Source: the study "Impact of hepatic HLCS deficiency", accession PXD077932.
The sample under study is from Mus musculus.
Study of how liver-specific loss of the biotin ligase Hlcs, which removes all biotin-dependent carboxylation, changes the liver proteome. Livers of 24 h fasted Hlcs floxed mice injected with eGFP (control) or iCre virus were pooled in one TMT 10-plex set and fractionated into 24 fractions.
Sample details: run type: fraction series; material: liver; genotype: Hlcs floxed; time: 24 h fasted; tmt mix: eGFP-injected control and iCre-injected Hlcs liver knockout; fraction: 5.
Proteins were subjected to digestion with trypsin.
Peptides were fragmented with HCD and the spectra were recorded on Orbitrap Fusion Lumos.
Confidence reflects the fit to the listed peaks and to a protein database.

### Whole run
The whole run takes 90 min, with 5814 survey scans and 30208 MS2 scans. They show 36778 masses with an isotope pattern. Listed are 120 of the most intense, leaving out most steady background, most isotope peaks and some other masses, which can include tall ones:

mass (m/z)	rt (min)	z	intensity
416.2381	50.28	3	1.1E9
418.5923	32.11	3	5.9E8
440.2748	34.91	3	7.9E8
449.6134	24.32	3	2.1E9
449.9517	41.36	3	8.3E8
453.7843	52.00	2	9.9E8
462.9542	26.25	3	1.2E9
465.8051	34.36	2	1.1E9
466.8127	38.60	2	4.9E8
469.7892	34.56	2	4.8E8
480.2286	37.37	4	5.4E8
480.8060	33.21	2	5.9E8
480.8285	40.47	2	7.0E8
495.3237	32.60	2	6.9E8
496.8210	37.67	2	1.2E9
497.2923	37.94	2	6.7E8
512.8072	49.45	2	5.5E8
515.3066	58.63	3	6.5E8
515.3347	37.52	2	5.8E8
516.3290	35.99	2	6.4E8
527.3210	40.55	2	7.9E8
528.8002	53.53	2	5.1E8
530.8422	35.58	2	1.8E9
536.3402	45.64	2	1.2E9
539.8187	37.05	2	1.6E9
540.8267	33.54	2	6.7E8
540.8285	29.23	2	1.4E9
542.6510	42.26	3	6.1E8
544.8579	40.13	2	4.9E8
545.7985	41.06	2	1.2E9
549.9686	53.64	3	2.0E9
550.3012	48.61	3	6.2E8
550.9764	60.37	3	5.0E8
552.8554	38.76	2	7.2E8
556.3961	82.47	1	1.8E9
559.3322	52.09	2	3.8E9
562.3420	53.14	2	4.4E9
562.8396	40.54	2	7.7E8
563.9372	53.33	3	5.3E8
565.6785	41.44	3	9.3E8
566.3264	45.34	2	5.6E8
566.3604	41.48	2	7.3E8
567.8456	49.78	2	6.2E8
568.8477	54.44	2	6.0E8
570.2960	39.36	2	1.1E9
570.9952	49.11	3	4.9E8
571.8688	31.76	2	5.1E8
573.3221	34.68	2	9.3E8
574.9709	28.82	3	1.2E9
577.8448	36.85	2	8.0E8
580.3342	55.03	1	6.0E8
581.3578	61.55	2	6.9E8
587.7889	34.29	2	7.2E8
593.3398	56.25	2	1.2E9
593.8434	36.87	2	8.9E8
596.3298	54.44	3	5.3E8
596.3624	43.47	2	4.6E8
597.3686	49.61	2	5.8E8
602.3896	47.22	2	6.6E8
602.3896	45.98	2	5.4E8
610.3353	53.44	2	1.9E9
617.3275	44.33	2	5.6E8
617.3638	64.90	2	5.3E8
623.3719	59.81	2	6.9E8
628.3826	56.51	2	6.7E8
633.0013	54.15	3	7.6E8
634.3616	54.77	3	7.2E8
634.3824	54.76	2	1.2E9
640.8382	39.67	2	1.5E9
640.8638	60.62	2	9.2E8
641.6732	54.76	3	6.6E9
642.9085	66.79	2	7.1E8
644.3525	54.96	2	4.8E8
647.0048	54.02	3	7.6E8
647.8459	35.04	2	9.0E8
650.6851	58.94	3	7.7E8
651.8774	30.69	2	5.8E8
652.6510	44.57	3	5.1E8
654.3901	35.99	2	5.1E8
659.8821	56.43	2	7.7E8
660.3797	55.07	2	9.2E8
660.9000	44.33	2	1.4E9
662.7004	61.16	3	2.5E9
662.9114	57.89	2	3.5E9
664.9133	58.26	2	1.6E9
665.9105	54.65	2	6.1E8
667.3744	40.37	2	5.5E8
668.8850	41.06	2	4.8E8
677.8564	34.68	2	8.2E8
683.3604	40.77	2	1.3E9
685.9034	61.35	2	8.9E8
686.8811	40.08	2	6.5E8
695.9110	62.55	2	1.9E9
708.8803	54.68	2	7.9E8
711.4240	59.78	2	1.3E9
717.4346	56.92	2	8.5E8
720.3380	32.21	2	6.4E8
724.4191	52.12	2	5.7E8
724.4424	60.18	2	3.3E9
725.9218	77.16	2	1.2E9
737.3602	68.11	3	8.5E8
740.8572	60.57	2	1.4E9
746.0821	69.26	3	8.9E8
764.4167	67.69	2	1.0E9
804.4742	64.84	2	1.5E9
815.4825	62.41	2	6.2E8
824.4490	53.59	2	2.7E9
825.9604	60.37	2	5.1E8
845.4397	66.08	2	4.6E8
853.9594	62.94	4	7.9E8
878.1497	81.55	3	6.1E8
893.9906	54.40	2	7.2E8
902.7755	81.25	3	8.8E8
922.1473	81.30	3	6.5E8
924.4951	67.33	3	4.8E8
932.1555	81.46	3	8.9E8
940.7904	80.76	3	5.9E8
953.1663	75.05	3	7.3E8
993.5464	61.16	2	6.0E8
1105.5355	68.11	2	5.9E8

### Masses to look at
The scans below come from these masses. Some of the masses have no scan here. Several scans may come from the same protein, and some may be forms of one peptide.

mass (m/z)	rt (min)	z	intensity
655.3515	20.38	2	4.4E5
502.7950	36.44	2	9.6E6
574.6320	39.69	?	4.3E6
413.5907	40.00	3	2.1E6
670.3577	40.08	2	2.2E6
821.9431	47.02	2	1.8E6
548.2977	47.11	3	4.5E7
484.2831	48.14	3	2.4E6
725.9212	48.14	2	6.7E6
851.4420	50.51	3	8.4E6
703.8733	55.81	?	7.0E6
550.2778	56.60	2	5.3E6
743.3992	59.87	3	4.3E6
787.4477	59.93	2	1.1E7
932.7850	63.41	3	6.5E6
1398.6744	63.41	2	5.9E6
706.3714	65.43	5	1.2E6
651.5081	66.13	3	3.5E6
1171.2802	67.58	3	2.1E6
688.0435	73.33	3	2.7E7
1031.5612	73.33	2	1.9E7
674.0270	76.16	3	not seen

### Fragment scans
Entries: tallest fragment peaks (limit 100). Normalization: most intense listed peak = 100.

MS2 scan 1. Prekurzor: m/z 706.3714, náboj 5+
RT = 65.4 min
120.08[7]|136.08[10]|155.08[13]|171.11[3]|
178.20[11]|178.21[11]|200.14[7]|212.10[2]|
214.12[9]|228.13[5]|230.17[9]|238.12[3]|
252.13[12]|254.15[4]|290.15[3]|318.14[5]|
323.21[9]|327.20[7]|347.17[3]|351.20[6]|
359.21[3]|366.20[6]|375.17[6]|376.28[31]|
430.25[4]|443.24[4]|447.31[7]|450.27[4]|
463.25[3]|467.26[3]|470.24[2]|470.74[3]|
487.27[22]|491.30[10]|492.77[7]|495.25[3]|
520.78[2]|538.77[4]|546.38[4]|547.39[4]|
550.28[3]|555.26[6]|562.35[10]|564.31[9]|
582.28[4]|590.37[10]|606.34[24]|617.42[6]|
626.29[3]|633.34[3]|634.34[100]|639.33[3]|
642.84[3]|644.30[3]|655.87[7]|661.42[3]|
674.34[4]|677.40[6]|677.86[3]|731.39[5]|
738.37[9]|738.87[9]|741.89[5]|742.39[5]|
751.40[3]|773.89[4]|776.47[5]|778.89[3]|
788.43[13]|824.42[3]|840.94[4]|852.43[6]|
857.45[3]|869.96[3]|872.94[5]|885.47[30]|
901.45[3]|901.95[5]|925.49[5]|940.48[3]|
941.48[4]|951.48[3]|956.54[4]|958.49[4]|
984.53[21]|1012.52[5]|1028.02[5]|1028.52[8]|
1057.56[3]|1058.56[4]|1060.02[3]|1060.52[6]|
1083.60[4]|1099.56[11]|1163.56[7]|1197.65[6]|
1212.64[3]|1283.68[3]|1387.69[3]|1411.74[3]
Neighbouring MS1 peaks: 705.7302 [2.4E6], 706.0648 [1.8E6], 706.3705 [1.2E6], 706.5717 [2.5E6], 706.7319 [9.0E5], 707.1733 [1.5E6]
Best candidate: [TMT6plex]-EAGFPPGVVNIVPGYGPTAGAAISSHM[Oxidation]DVDK[TMT6plex] - 0.99
From: Aldehyde dehydrogenase 1A1 (Aldh1a1, P24549)
Identified fragments:
- 376.28: y1
- 491.30: y2
- 590.37: y3
- 852.43: y5
- 495.25: y6++
- 538.77: y7++
- 1163.56: y8
- 582.28: y8++
- 674.34: y10++
- 738.37: y12++
- 773.89: y13++
- 824.42: y14++
- 872.94: y15++
- 901.45: y16++
- 1060.02: y19++
- 359.21: b1
- 430.25: b2
- 487.27: b3
- 634.34: b4
- 731.39: b5
- 885.47: b7
- 984.53: b8
- 1083.60: b9
- 1197.65: b10
- 788.43: y5-CH4SO
- 925.49: y6-CH4SO
- 463.25: y6-CH4SO++
- 1012.52: y7-CH4SO
- 1099.56: y8-CH4SO
- 550.28: y8-CH4SO++
- 1212.64: y9-CH4SO
- 1283.68: y10-CH4SO
- 1411.74: y12-CH4SO
- 741.89: y13-CH4SO++
- 840.94: y15-CH4SO++
- 1028.02: y19-CH4SO++
- 606.34: a4
- 956.54: a8
- 155.08: internal PG
- 200.14: internal NI-CO
- 214.12: internal VN
- 228.13: internal NI
- 252.13: internal PPG
- 254.15: internal PGV
- 318.14: internal PGY
- 327.20: internal VNI
- 351.20: internal PPGV
- 375.17: internal PGYG
- 450.27: internal PPGVV
- 467.26: internal PGVVN
- 564.31: internal PPGVVN
- 120.08: F immonium
- 136.08: Y immonium
- 230.17: tag ion
- 738.87: y12++ 13C
- 742.39: y13-CH4SO++ 13C
- 901.95: y16++ 13C
- 1028.52: y19-CH4SO++ 13C
- 1060.52: y19++ 13C

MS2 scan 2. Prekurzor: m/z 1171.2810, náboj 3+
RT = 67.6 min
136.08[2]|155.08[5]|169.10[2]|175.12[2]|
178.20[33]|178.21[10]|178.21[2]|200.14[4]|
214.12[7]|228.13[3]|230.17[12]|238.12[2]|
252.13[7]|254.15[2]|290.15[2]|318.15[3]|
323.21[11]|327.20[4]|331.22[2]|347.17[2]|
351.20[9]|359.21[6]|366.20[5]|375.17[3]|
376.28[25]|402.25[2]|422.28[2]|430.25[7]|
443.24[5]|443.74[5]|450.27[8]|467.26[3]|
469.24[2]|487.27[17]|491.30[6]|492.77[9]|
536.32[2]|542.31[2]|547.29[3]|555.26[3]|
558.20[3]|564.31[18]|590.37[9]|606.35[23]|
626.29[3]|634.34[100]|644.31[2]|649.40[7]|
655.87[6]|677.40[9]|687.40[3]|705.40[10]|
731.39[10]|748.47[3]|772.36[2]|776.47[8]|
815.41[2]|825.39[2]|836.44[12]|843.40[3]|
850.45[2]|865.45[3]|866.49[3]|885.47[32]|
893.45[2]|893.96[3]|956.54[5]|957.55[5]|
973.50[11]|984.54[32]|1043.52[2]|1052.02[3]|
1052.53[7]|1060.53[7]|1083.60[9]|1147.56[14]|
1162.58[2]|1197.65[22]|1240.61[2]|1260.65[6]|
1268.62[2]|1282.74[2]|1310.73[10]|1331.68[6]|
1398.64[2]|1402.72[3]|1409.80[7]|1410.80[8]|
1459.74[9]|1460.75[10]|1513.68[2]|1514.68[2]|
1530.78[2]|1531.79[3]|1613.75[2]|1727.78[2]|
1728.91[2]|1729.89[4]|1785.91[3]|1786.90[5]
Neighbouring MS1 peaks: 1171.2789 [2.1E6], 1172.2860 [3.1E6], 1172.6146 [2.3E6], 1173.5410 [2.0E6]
Against scan 1, the neutral mass is about 16.00 Da lighter. Recurring here: scan 1's b5, b7, b8, b9, b10, y1, y2 and y3. Shifted by that mass, divided by the ion's charge: that scan's y5 to 836.44, y8 to 1147.56, y16++ to 893.45, y19++ to 1052.02.
Best candidate: [TMT6plex]-EAGFPPGVVNIVPGYGPTAGAAISSHMDVDK[TMT6plex] - 0.99
From: Aldehyde dehydrogenase 1A1 (Aldh1a1, P24549)
Identified fragments:
- 376.28: y1
- 491.30: y2
- 590.37: y3
- 705.40: y4
- 836.44: y5
- 973.50: y6
- 1060.53: y7
- 1147.56: y8
- 1260.65: y9
- 1331.68: y10
- 1402.72: y11
- 1459.74: y12
- 1530.78: y13
- 1785.91: y16
- 893.45: y16++
- 1052.02: y19++
- 359.21: b1
- 430.25: b2
- 487.27: b3
- 634.34: b4
- 731.39: b5
- 885.47: b7
- 984.54: b8
- 1083.60: b9
- 1197.65: b10
- 1310.73: b11
- 1409.80: b12
- 331.22: a1
- 402.25: a2
- 606.35: a4
- 956.54: a8
- 1282.74: a11
- 155.08: internal PG
- 200.14: internal NI-CO
- 214.12: internal VN
- 228.13: internal NI
- 252.13: internal PPG
- 254.15: internal PGV
- 318.15: internal PGY
- 327.20: internal VNI
- 351.20: internal PPGV
- 375.17: internal PGYG
- 450.27: internal PPGVV
- 467.26: internal PGVVN
- 469.24: internal PTAGAA
- 564.31: internal PPGVVN
- 136.08: Y immonium
- 230.17: tag ion
- 893.96: y16++ 13C
- 957.55: a8 13C
- 1410.80: b12 13C
- 1460.75: y12 13C
- 1531.79: y13 13C
- 1786.90: y16 13C

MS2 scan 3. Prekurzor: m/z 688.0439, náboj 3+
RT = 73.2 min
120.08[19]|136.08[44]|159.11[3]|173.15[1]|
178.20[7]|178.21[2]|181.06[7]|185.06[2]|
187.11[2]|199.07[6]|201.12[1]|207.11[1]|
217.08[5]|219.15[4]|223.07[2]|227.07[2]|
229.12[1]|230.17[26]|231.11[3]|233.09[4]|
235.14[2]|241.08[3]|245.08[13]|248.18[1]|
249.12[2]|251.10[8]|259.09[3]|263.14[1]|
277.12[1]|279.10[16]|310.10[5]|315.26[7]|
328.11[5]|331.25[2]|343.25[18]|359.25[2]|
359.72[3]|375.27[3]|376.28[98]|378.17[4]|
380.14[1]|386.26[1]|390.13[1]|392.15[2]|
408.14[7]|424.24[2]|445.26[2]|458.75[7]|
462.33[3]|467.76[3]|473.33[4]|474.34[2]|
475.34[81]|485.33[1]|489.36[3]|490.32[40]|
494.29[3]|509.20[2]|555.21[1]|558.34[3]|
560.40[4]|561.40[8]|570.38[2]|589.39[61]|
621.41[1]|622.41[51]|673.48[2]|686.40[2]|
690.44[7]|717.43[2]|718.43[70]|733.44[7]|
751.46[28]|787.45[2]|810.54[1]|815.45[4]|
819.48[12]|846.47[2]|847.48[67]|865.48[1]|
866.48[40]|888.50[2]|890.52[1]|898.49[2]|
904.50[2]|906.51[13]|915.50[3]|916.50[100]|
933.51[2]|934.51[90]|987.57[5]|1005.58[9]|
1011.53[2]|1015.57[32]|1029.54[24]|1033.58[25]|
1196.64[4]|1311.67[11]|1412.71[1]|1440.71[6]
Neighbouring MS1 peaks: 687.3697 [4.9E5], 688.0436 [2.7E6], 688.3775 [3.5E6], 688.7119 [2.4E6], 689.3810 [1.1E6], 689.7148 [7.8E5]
Best candidate: [TMT6plex]-IFVEESVYDEFVK[TMT6plex] - 0.99
From: Aldehyde dehydrogenase 1A1 (Aldh1a1, P24549)
Identified fragments:
- 376.28: y1
- 475.34: y2
- 622.41: y3
- 751.46: y4
- 866.48: y5
- 1029.54: y6
- 343.25: b1
- 490.32: b2
- 589.39: b3
- 718.43: b4
- 847.48: b5
- 934.51: b6
- 1033.58: b7
- 1196.64: b8
- 1311.67: b9
- 1440.71: b10
- 359.25: y1-NH3
- 733.44: y4-H2O
- 1011.53: y6-H2O
- 916.50: b6-H2O
- 1015.57: b7-H2O
- 315.26: a1
- 462.33: a2
- 561.40: a3
- 690.44: a4
- 819.48: a5
- 906.51: a6
- 1005.58: a7
- 1412.71: a10
- 159.11: internal SV-CO
- 187.11: internal SV
- 199.07: internal ES-H2O
- 201.12: internal VE-CO
- 217.08: internal ES
- 227.07: internal DE-H2O
- 229.12: internal VE
- 235.14: internal VY-CO
- 241.08: internal EE-H2O
- 245.08: internal DE
- 249.12: internal EF-CO
- 251.10: internal YD-CO
- 259.09: internal EE
- 263.14: internal VY
- 277.12: internal EF
- 279.10: internal YD
- 378.17: internal VYD
- 390.13: internal YDE-H2O
- 392.15: internal DEF
- 408.14: internal YDE
- 555.21: internal YDEF
- 120.08: F immonium
- 136.08: Y immonium
- 230.17: tag ion

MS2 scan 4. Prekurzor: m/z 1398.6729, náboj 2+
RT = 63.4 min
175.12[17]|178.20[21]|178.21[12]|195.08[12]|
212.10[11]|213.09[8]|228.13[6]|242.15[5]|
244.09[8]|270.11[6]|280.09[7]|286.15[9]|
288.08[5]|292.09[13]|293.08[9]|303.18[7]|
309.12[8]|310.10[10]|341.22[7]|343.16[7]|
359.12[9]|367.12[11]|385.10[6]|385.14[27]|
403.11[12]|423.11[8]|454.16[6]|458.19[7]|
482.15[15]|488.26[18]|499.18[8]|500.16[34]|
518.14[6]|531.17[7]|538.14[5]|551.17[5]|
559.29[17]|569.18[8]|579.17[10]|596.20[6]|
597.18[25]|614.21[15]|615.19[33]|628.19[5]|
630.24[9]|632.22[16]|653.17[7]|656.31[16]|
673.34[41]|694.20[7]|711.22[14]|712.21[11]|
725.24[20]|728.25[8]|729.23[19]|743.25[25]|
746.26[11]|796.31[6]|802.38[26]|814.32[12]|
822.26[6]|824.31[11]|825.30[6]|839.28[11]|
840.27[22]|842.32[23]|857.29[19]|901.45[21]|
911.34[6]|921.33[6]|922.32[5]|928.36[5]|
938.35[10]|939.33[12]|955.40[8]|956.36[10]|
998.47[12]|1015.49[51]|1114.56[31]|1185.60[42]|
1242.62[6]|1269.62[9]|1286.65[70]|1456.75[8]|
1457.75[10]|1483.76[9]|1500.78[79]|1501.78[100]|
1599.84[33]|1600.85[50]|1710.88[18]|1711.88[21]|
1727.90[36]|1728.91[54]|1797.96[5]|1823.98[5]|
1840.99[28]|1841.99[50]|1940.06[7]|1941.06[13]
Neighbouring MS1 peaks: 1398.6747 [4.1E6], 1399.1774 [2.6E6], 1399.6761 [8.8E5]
Best candidate: NPDGDDDQVIQVTITAVNVENAGQQR - 0.99
From: Microsomal triglyceride transfer protein large subunit (Mttp, O08601)
Identified fragments:
- 175.12: y1
- 303.18: y2
- 488.26: y4
- 559.29: y5
- 673.34: y6
- 802.38: y7
- 901.45: y8
- 1015.49: y9
- 1114.56: y10
- 1185.60: y11
- 1286.65: y12
- 1500.78: y14
- 1599.84: y15
- 1727.90: y16
- 1840.99: y17
- 1940.06: y18
- 212.10: b2
- 499.18: b5
- 614.21: b6
- 729.23: b7
- 857.29: b8
- 956.36: b9
- 286.15: y2-NH3
- 656.31: y6-NH3
- 998.47: y9-NH3
- 1269.62: y12-NH3
- 1483.76: y14-NH3
- 1710.88: y16-NH3
- 195.08: b2-NH3
- 309.12: b3-H2O
- 310.10: b3-NH3
- 367.12: b4-NH3
- 482.15: b5-NH3
- 596.20: b6-H2O
- 597.18: b6-NH3
- 711.22: b7-H2O
- 712.21: b7-NH3
- 839.28: b8-H2O
- 840.27: b8-NH3
- 938.35: b9-H2O
- 939.33: b9-NH3
- 928.36: a9
- 213.09: internal PD
- 228.13: internal QV
- 242.15: internal IQ
- 244.09: internal DQ
- 270.11: internal PDG
- 288.08: internal DGD
- 341.22: internal QVI
- 343.16: internal DQV
- 359.12: internal DDQ
- 385.14: internal PDGD
- 403.11: internal DGDD
- 458.19: internal DDQV
- 500.16: internal PDGDD
- 615.19: internal PDGDDD
- 1501.78: y14 13C
- 1600.85: y15 13C
- 1711.88: y16-NH3 13C
- 1728.91: y16 13C
- 1841.99: y17 13C
- 1941.06: y18 13C

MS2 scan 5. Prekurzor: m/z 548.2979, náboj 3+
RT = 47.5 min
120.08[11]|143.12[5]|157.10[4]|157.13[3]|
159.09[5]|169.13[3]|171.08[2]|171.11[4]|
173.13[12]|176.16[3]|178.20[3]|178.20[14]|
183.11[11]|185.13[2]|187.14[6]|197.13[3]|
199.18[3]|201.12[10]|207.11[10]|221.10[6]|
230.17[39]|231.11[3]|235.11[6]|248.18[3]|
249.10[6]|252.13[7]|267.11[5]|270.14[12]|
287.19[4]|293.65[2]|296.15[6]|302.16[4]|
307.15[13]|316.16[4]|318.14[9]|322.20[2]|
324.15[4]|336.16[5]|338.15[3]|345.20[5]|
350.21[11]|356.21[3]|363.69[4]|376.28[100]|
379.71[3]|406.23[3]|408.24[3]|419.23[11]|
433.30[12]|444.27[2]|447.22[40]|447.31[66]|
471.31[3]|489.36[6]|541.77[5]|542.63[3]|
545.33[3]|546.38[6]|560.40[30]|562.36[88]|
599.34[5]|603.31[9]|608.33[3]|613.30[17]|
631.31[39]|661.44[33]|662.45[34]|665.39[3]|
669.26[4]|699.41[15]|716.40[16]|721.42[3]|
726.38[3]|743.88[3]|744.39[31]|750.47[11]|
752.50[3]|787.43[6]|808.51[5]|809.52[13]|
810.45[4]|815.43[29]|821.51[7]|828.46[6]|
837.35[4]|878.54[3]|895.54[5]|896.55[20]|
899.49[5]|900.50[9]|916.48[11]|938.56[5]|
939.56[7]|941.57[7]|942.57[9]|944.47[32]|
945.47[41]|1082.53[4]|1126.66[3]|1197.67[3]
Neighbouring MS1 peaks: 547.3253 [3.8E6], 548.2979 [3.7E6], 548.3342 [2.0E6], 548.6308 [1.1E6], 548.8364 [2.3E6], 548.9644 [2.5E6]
Best candidate: [TMT6plex]-GC[Carbamidomethyl]PSLAEHWK[TMT6plex] - 0.99
From: Microsomal triglyceride transfer protein large subunit (Mttp, O08601)
Identified fragments:
- 376.28: y1
- 562.36: y2
- 699.41: y3
- 350.21: y3++
- 828.46: y4
- 899.49: y5
- 287.19: b1
- 447.22: b2
- 631.31: b4
- 744.39: b5
- 815.43: b6
- 944.47: b7
- 545.33: y2-NH3
- 810.45: y4-H2O
- 613.30: b4-H2O
- 726.38: b5-H2O
- 419.23: a2
- 603.31: a4
- 716.40: a5
- 787.43: a6
- 916.48: a7
- 338.15: internal AEH
- 159.09: W immonium
- 230.17: tag ion

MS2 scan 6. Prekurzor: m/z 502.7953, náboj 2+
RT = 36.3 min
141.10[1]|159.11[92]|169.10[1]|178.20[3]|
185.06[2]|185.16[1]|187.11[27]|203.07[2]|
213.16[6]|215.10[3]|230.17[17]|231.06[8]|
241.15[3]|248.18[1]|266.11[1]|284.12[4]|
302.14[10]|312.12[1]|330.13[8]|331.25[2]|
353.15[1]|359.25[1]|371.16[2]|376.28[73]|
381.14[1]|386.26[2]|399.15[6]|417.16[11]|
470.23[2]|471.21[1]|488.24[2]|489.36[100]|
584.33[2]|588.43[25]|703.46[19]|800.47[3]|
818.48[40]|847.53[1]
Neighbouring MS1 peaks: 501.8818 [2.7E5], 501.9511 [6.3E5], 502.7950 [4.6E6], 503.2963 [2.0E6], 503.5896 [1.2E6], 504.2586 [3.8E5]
Best candidate: SVDDVIK[TMT6plex] - 0.99
From: Aldehyde dehydrogenase 1A1 (Aldh1a1, P24549)
Identified fragments:
- 376.28: y1
- 489.36: y2
- 588.43: y3
- 703.46: y4
- 818.48: y5
- 187.11: b2
- 302.14: b3
- 417.16: b4
- 359.25: y1-NH3
- 800.47: y5-H2O
- 169.10: b2-H2O
- 284.12: b3-H2O
- 399.15: b4-H2O
- 159.11: a2
- 185.16: internal VI-CO
- 203.07: internal DD-CO
- 213.16: internal VI
- 215.10: internal VD
- 231.06: internal DD
- 330.13: internal VDD
- 230.17: tag ion

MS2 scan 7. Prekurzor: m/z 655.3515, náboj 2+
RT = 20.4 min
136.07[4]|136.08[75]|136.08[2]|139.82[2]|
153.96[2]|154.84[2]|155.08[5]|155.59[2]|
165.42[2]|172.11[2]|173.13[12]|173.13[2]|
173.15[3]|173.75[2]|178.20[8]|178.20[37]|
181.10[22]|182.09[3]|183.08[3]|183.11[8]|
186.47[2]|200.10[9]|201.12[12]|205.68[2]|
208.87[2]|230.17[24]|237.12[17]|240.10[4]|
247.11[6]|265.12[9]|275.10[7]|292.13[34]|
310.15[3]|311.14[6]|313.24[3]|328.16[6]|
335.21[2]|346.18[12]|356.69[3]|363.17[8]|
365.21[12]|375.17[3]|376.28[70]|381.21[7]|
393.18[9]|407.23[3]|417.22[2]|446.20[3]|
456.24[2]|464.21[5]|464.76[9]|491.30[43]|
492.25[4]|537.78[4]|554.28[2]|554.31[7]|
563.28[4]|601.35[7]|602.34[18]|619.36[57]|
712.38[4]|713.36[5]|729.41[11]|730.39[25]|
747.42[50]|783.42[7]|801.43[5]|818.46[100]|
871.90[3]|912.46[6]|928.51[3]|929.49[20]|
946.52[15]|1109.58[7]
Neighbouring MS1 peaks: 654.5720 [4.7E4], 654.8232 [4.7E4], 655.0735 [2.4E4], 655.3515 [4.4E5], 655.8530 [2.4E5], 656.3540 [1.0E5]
Best candidate: VTYQAQQDK[TMT6plex] - 0.99
From: Microsomal triglyceride transfer protein large subunit (Mttp, O08601)
Identified fragments:
- 376.28: y1
- 491.30: y2
- 619.36: y3
- 747.42: y4
- 818.46: y5
- 946.52: y6
- 1109.58: y7
- 201.12: b2
- 492.25: b4
- 563.28: b5
- 601.35: y3-H2O
- 602.34: y3-NH3
- 729.41: y4-H2O
- 730.39: y4-NH3
- 365.21: y4-H2O++
- 801.43: y5-NH3
- 928.51: y6-H2O
- 929.49: y6-NH3
- 464.76: y6-H2O++
- 183.11: b2-H2O
- 346.18: b3-H2O
- 173.13: a2
- 172.11: internal QA-CO
- 200.10: internal QA
- 237.12: internal TY-CO
- 247.11: internal TY-H2O
- 265.12: internal TY
- 292.13: internal YQ
- 328.16: internal QAQ
- 363.17: internal YQA
- 375.17: internal TYQ-H2O
- 393.18: internal TYQ
- 464.21: internal TYQA
- 136.08: Y immonium
- 230.17: tag ion

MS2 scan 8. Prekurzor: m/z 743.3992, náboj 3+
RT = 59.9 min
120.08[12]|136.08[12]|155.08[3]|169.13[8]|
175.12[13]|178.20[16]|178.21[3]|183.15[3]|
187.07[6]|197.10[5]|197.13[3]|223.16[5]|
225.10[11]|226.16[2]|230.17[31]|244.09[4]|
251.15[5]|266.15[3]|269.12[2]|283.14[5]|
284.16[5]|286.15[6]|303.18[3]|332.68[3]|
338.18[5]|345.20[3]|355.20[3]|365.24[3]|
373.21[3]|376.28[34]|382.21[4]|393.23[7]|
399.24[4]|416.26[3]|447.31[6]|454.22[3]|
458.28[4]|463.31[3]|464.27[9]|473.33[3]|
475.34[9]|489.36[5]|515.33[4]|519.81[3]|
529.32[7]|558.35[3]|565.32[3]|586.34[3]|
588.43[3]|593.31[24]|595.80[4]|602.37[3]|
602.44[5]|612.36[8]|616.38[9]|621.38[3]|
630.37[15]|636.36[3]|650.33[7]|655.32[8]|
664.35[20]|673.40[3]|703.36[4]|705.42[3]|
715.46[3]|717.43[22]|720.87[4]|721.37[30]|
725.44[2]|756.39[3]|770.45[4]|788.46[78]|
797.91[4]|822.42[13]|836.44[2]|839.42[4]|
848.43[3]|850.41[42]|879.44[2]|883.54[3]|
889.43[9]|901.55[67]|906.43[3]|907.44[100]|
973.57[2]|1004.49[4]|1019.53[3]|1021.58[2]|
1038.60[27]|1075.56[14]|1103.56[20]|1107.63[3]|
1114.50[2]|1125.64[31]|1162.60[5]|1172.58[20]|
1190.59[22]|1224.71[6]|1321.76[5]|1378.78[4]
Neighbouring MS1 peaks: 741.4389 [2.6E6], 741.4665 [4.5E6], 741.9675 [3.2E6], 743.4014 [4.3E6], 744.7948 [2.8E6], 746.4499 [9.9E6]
Best candidate: [TMT6plex]-YAEAGEGPVSHLATTVLQR - 0.99
From: Microsomal triglyceride transfer protein large subunit (Mttp, O08601)
Identified fragments:
- 175.12: y1
- 303.18: y2
- 416.26: y3
- 515.33: y4
- 616.38: y5
- 717.43: y6
- 788.46: y7
- 901.55: y8
- 1038.60: y9
- 519.81: y9++
- 1125.64: y10
- 1224.71: y11
- 1321.76: y12
- 1378.78: y13
- 393.23: b1
- 464.27: b2
- 593.31: b3
- 664.35: b4
- 721.37: b5
- 850.41: b6
- 907.44: b7
- 1004.49: b8
- 1103.56: b9
- 1190.59: b10
- 720.87: b12++
- 756.39: b13++
- 286.15: y2-NH3
- 399.24: y3-NH3
- 770.45: y7-H2O
- 883.54: y8-H2O
- 1021.58: y9-NH3
- 1107.63: y10-H2O
- 703.36: b5-H2O
- 889.43: b7-H2O
- 1172.58: b10-H2O
- 655.32: b11-H2O++
- 797.91: b14-H2O++
- 848.43: b15-H2O++
- 365.24: a1
- 565.32: a3
- 636.36: a4
- 822.42: a6
- 879.44: a7
- 1075.56: a9
- 1162.60: a10
- 155.08: internal GP
- 169.13: internal PV-CO
- 187.07: internal GE
- 197.10: internal SH-CO
- 197.13: internal PV
- 223.16: internal HL-CO
- 225.10: internal SH
- 244.09: internal GEG
- 251.15: internal HL
- 266.15: internal PVS-H2O
- 284.16: internal PVS
- 338.18: internal SHL
- 373.21: internal ATTV
- 136.08: Y immonium
- 230.17: tag ion

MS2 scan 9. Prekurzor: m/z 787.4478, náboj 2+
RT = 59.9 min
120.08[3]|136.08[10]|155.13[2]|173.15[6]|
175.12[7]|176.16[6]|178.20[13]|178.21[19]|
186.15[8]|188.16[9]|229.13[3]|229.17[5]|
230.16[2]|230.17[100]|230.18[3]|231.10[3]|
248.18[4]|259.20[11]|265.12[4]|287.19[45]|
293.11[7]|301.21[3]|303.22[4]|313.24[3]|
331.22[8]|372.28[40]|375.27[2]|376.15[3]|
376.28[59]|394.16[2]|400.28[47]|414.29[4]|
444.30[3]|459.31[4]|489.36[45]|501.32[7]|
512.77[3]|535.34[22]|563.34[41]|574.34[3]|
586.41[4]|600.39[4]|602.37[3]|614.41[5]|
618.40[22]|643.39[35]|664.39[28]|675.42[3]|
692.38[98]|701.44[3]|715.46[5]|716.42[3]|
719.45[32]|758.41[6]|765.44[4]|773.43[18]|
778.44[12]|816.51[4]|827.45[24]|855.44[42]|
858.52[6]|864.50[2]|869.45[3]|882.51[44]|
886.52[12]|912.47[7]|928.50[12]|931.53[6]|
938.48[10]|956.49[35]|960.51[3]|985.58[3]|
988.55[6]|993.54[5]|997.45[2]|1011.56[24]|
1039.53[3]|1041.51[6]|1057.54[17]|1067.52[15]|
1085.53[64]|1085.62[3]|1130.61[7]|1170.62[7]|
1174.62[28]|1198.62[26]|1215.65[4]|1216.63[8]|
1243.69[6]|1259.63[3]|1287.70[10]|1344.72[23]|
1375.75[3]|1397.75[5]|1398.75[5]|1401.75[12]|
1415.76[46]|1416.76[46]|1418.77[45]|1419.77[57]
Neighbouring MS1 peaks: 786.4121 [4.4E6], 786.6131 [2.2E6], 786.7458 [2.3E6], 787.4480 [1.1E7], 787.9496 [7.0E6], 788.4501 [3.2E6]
Best candidate: [TMT6plex]-GLYEYTELK[TMT6plex] - 0.99
From: Aldehyde dehydrogenase 1A1 (Aldh1a1, P24549) (or a close relative)
Identified fragments:
- 376.28: y1
- 489.36: y2
- 618.40: y3
- 719.45: y4
- 882.51: y5
- 1011.56: y6
- 1174.62: y7
- 1287.70: y8
- 287.19: b1
- 400.28: b2
- 563.34: b3
- 692.38: b4
- 855.44: b5
- 956.49: b6
- 1085.53: b7
- 1198.62: b8
- 600.39: y3-H2O
- 701.44: y4-H2O
- 864.50: y5-H2O
- 993.54: y6-H2O
- 938.48: b6-H2O
- 1067.52: b7-H2O
- 259.20: a1
- 372.28: a2
- 535.34: a3
- 664.39: a4
- 827.45: a5
- 928.50: a6
- 1057.54: a7
- 1170.62: a8
- 778.44: precursor-H2O++
- 231.10: internal TE
- 265.12: internal YT
- 293.11: internal YE
- 376.15: internal EYT-H2O
- 394.16: internal EYT
- 136.08: Y immonium
- 230.17: tag ion

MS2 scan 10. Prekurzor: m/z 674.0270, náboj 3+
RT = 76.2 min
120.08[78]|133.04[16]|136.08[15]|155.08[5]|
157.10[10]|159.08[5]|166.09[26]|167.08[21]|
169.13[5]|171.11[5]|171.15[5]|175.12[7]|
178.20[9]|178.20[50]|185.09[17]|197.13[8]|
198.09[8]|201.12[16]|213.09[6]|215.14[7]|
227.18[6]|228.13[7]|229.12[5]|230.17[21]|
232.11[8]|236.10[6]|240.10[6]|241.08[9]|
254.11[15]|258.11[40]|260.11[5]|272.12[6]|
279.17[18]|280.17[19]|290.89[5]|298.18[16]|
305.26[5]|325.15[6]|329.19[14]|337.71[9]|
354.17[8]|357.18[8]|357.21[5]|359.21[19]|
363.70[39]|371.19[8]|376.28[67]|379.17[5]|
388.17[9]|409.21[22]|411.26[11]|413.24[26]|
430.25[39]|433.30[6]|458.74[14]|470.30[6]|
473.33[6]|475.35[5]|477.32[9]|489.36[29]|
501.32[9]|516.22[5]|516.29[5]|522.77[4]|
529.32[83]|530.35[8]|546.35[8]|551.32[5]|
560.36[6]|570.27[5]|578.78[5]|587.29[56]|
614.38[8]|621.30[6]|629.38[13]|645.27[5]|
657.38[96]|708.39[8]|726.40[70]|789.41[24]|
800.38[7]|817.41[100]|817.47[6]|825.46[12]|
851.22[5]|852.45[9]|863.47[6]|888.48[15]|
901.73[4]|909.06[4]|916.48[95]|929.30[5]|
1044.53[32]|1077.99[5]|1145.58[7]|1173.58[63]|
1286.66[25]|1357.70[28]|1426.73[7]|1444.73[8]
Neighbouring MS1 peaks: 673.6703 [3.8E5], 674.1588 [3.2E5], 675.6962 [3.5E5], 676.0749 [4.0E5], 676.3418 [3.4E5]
Best candidate: [TMT6plex]-EAVQC[Carbamidomethyl]VQELASPSLLF - 0.99
From: Eukaryotic translation initiation factor 4 gamma 1 (Eif4g1, Q6NZJ6)
Identified fragments:
- 166.09: y1
- 279.17: y2
- 359.21: b1
- 430.25: b2
- 529.32: b3
- 657.38: b4
- 817.41: b5
- 916.48: b6
- 1044.53: b7
- 1173.58: b8
- 1286.66: b9
- 1357.70: b10
- 1444.73: b11
- 800.38: b5-NH3
- 1426.73: b11-H2O
- 501.32: a3
- 629.38: a4
- 789.41: a5
- 888.48: a6
- 1145.58: a8
- 157.10: internal SP-CO
- 159.08: internal AS
- 167.08: internal SP-H2O
- 171.11: internal AV
- 185.09: internal SP
- 201.12: internal SL
- 227.18: internal LL
- 228.13: internal VQ
- 232.11: internal C[Carbamidomethyl]V-CO
- 240.10: internal QE-H2O
- 254.11: internal SPS-H2O
- 258.11: internal QE
- 260.11: internal C[Carbamidomethyl]V
- 272.12: internal SPS
- 280.17: internal PSL-H2O
- 298.18: internal PSL
- 357.18: internal VQE
- 371.19: internal QEL
- 388.17: internal VQC[Carbamidomethyl]
- 411.26: internal PSLL
- 516.22: internal QC[Carbamidomethyl]VQ
- 120.08: F immonium
- 133.04: C(cam) immonium
- 230.17: tag ion

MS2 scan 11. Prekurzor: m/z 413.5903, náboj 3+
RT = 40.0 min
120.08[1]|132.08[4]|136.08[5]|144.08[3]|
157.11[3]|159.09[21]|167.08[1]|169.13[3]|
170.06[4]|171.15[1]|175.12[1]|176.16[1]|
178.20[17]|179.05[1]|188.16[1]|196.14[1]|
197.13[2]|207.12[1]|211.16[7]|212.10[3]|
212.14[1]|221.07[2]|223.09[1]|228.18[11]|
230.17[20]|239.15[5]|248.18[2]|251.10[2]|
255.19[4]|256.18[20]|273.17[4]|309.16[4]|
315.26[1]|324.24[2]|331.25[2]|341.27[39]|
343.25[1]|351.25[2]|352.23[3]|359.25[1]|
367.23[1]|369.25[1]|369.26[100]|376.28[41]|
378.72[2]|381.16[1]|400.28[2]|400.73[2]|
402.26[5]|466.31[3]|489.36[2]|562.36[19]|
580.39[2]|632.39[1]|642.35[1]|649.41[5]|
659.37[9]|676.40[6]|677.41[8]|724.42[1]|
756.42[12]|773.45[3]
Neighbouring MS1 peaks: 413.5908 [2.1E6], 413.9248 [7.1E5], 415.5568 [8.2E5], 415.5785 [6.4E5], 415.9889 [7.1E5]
Best candidate: RVLPPNWK[TMT6plex] - 0.99
From: Small ribosomal subunit protein uS15 (Rps13, P62301)
Identified fragments:
- 376.28: y1
- 562.36: y2
- 676.40: y3
- 773.45: y4
- 256.18: b2
- 369.26: b3
- 466.31: b4
- 677.41: b6
- 359.25: y1-NH3
- 273.17: y2-NH3++
- 659.37: y3-NH3
- 756.42: y4-NH3
- 378.72: y4-NH3++
- 239.15: b2-NH3
- 120.08: b2-NH3++
- 351.25: b3-H2O
- 352.23: b3-NH3
- 228.18: a2
- 341.27: a3
- 649.41: a6
- 212.10: internal PN
- 309.16: internal PPN
- 159.09: W immonium
- 230.17: tag ion

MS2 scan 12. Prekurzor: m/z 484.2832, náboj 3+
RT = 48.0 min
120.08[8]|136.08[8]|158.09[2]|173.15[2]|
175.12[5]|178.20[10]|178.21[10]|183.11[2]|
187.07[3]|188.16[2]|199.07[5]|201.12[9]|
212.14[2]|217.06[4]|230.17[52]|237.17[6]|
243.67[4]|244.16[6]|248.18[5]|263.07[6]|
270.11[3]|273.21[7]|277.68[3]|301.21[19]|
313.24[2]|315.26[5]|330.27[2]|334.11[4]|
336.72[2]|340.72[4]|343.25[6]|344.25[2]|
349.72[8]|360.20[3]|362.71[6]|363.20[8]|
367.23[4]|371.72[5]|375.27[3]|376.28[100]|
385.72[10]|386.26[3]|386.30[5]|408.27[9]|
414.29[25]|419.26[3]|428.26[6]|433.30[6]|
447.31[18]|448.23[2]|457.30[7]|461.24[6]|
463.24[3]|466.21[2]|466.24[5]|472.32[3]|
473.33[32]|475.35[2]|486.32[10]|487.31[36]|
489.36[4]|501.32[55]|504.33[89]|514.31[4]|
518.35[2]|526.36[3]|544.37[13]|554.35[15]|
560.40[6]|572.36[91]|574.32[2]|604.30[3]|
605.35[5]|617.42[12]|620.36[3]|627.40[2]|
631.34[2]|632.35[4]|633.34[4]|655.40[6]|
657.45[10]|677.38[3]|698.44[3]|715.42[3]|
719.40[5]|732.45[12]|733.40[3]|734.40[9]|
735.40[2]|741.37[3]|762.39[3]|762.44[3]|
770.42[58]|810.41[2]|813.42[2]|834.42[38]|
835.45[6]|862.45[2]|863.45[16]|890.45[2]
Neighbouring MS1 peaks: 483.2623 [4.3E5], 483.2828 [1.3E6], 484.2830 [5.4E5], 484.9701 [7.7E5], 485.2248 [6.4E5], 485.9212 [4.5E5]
Best candidate: [TMT6plex]-ALSAM[Oxidation]DLQK[TMT6plex] - 0.99
From: Charged multivesicular body protein 1a (Chmp1a, Q921W0)
Identified fragments:
- 376.28: y1
- 504.33: y2
- 617.42: y3
- 732.45: y4
- 301.21: b1
- 414.29: b2
- 501.32: b3
- 572.36: b4
- 719.40: b5
- 834.42: b6
- 486.32: y2-H2O
- 487.31: y2-NH3
- 244.16: y2-NH3++
- 715.42: y4-NH3
- 554.35: b4-H2O
- 655.40: b5-CH4SO
- 770.42: b6-CH4SO
- 273.21: a1
- 386.30: a2
- 473.33: a3
- 544.37: a4
- 183.11: internal LS-H2O
- 201.12: internal LS
- 263.07: internal M[Oxidation]D
- 334.11: internal AM[Oxidation]D
- 230.17: tag ion

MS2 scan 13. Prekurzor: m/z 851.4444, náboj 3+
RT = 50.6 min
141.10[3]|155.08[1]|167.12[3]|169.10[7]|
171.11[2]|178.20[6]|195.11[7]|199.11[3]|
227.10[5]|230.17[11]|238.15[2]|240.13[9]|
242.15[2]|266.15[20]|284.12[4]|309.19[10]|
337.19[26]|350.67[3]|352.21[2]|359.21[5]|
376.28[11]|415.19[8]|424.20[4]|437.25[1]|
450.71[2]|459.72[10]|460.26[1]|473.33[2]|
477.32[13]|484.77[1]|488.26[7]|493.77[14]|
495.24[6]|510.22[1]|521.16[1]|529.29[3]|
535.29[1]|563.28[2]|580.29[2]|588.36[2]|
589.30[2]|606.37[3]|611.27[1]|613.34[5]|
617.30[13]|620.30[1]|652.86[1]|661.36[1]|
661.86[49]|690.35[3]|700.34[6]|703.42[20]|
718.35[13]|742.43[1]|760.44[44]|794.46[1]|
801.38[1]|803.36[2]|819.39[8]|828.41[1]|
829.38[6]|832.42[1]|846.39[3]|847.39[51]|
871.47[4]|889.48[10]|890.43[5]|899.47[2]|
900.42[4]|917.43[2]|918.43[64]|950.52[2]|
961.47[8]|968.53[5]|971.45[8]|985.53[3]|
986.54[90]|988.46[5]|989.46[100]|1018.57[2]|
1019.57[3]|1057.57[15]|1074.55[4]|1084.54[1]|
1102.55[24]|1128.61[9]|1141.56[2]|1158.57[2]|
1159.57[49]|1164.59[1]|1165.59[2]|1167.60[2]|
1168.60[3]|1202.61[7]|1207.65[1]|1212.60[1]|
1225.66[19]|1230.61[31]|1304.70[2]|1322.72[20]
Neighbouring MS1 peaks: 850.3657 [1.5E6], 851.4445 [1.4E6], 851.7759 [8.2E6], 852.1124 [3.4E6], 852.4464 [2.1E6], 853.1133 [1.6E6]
Best candidate: [TMT6plex]-EEETEAAIGAPPAAPEGPETK[TMT6plex] - 0.99
From: Transcription intermediary factor 1-beta (Trim28, Q62318)
Identified fragments:
- 376.28: y1
- 477.32: y2
- 606.37: y3
- 703.42: y4
- 352.21: y4++
- 760.44: y5
- 889.48: y6
- 986.54: y7
- 493.77: y7++
- 1057.57: y8
- 529.29: y8++
- 1128.61: y9
- 1225.66: y10
- 613.34: y10++
- 1322.72: y11
- 661.86: y11++
- 359.21: b1
- 488.26: b2
- 617.30: b3
- 718.35: b4
- 847.39: b5
- 918.43: b6
- 989.46: b7
- 1102.55: b8
- 1159.57: b9
- 1230.61: b10
- 588.36: y3-H2O
- 742.43: y5-H2O
- 871.47: y6-H2O
- 484.77: y7-H2O++
- 1207.65: y10-H2O
- 1304.70: y11-H2O
- 652.86: y11-H2O++
- 700.34: b4-H2O
- 829.38: b5-H2O
- 900.42: b6-H2O
- 971.45: b7-H2O
- 1084.54: b8-H2O
- 1141.56: b9-H2O
- 1212.60: b10-H2O
- 460.26: a2
- 589.30: a3
- 690.35: a4
- 819.39: a5
- 890.43: a6
- 961.47: a7
- 1074.55: a8
- 1202.61: a10
- 141.10: internal AP-CO
- 155.08: internal GP
- 167.12: internal PP-CO
- 169.10: internal AP
- 171.11: internal IG
- 195.11: internal PP
- 199.11: internal PE-CO
- 227.10: internal PE
- 240.13: internal PAA
- 242.15: internal AIG
- 266.15: internal APP
- 284.12: internal PEG
- 337.19: internal APPA
- 510.22: internal PEGPE
- 563.28: internal PPAAPE
- 611.27: internal PEGPET
- 230.17: tag ion

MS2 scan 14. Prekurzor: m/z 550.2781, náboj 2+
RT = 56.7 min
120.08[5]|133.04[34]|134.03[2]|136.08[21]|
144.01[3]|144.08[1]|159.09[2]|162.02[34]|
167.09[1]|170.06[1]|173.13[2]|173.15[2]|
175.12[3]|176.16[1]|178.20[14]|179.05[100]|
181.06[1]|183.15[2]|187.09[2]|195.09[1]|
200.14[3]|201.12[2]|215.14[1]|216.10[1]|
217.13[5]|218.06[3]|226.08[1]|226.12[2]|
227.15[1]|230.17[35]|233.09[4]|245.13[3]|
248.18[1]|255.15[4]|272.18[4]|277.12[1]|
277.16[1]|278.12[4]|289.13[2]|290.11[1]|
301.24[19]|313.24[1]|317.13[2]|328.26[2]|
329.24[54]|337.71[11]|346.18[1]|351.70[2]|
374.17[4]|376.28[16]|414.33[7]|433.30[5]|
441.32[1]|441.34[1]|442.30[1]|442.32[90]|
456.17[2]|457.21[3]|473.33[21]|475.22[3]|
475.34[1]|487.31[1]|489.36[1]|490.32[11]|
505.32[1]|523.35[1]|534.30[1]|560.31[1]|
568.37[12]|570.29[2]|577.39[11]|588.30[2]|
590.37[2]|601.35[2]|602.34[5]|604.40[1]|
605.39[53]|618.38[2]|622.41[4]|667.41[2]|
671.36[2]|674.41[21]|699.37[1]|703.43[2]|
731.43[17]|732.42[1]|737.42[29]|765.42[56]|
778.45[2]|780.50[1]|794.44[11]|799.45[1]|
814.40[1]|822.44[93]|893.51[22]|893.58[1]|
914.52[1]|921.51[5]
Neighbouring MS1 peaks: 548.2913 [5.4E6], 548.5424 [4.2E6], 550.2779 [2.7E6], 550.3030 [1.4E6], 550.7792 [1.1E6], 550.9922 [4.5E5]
Best candidate: [TMT6plex]-VLYC[Carbamidomethyl]GVC[Carbamidomethyl] - 0.98
From: Density-regulated protein (Denr, Q9CQJ6)
Identified fragments:
- 179.05: y1
- 278.12: y2
- 329.24: b1
- 442.32: b2
- 605.39: b3
- 765.42: b4
- 822.44: b5
- 921.51: b6
- 317.13: y3-H2O
- 301.24: a1
- 414.33: a2
- 577.39: a3
- 737.42: a4
- 794.44: a5
- 893.51: a6
- 218.06: internal C[Carbamidomethyl]G
- 277.16: internal LY
- 133.04: C(cam) immonium
- 136.08: Y immonium
- 230.17: tag ion

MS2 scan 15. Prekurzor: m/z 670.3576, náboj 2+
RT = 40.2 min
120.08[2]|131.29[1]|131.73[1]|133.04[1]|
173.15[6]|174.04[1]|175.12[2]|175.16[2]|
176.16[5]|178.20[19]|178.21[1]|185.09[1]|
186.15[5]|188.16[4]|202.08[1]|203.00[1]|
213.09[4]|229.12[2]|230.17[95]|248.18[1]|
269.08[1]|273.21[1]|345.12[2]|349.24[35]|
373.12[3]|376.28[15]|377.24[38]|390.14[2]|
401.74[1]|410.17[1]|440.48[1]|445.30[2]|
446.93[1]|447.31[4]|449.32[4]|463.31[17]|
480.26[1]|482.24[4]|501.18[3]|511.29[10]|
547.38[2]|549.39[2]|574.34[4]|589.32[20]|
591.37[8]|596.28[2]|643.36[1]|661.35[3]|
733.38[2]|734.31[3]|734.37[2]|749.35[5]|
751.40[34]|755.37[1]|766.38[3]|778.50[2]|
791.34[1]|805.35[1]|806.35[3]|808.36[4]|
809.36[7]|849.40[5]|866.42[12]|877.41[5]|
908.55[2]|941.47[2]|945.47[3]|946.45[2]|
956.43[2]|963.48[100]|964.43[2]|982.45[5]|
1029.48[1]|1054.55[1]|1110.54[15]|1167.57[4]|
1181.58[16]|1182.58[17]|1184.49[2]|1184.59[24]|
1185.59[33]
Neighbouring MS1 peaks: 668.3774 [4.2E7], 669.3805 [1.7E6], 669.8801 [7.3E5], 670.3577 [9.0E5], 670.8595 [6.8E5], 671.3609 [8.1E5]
Best candidate: [TMT6plex]-FPDC[Carbamidomethyl]QSK[TMT6plex] - 0.99
From: Interleukin-6 receptor subunit beta (Il6st, Q00560)
Identified fragments:
- 376.28: y1
- 463.31: y2
- 591.37: y3
- 751.40: y4
- 866.42: y5
- 963.48: y6
- 482.24: y6++
- 377.24: b1
- 589.32: b3
- 749.35: b4
- 877.41: b5
- 964.43: b6
- 445.30: y2-H2O
- 574.34: y3-NH3
- 733.38: y4-H2O
- 734.37: y4-NH3
- 849.40: y5-NH3
- 945.47: y6-H2O
- 349.24: a1
- 661.35: precursor-H2O++
- 185.09: internal PD-CO
- 213.09: internal PD
- 373.12: internal PDC[Carbamidomethyl]
- 501.18: internal PDC[Carbamidomethyl]Q
- 120.08: F immonium
- 133.04: C(cam) immonium
- 230.17: tag ion

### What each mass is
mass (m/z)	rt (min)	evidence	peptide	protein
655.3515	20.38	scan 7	VTYQAQQDK[TMT6plex]	Mttp
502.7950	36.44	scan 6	SVDDVIK[TMT6plex]	Aldh1a1
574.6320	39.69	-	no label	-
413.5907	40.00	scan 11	RVLPPNWK[TMT6plex]	Rps13
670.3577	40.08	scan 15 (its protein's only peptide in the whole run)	[TMT6plex]-FPDC[Carbamidomethyl]QSK[TMT6plex]	Il6st (rests on one peptide)
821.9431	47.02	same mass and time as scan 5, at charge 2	[TMT6plex]-GC[Carbamidomethyl]PSLAEHWK[TMT6plex]	Mttp
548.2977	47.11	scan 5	[TMT6plex]-GC[Carbamidomethyl]PSLAEHWK[TMT6plex]	Mttp
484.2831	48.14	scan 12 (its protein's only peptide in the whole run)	[TMT6plex]-ALSAM[Oxidation]DLQK[TMT6plex]	Chmp1a (rests on one peptide)
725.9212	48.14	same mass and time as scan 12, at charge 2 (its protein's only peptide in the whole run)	[TMT6plex]-ALSAM[Oxidation]DLQK[TMT6plex]	Chmp1a (rests on one peptide)
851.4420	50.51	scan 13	[TMT6plex]-EEETEAAIGAPPAAPEGPETK[TMT6plex]	Trim28
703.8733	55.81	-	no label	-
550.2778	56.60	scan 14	[TMT6plex]-VLYC[Carbamidomethyl]GVC[Carbamidomethyl]	Denr
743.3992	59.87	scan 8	[TMT6plex]-YAEAGEGPVSHLATTVLQR	Mttp
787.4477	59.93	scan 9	[TMT6plex]-GLYEYTELK[TMT6plex]	Aldh1a1 (or a close relative)
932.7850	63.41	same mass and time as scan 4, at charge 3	NPDGDDDQVIQVTITAVNVENAGQQR	Mttp
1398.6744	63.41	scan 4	NPDGDDDQVIQVTITAVNVENAGQQR	Mttp
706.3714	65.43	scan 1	[TMT6plex]-EAGFPPGVVNIVPGYGPTAGAAISSHM[Oxidation]DVDK[TMT6plex]	Aldh1a1
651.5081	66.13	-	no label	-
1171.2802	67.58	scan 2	[TMT6plex]-EAGFPPGVVNIVPGYGPTAGAAISSHMDVDK[TMT6plex]	Aldh1a1
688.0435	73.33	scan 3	[TMT6plex]-IFVEESVYDEFVK[TMT6plex]	Aldh1a1
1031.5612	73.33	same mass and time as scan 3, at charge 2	[TMT6plex]-IFVEESVYDEFVK[TMT6plex]	Aldh1a1
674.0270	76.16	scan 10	[TMT6plex]-EAVQC[Carbamidomethyl]VQELASPSLLF	Eif4g1

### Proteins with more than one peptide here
- Scans 1, 2, 3, 6 and 9: 4 peptides of Aldehyde dehydrogenase 1A1 (Aldh1a1, P24549). These scans cover residues 211-241, 309-321, 413-419 and 482-490 of its 501 residues. 1 of the peptides could also come from a close relative.
- Scans 4, 5, 7 and 8: 4 peptides of Microsomal triglyceride transfer protein large subunit (Mttp, O08601). These scans cover residues 71-96, 176-184, 300-309 and 492-510 of its 894 residues.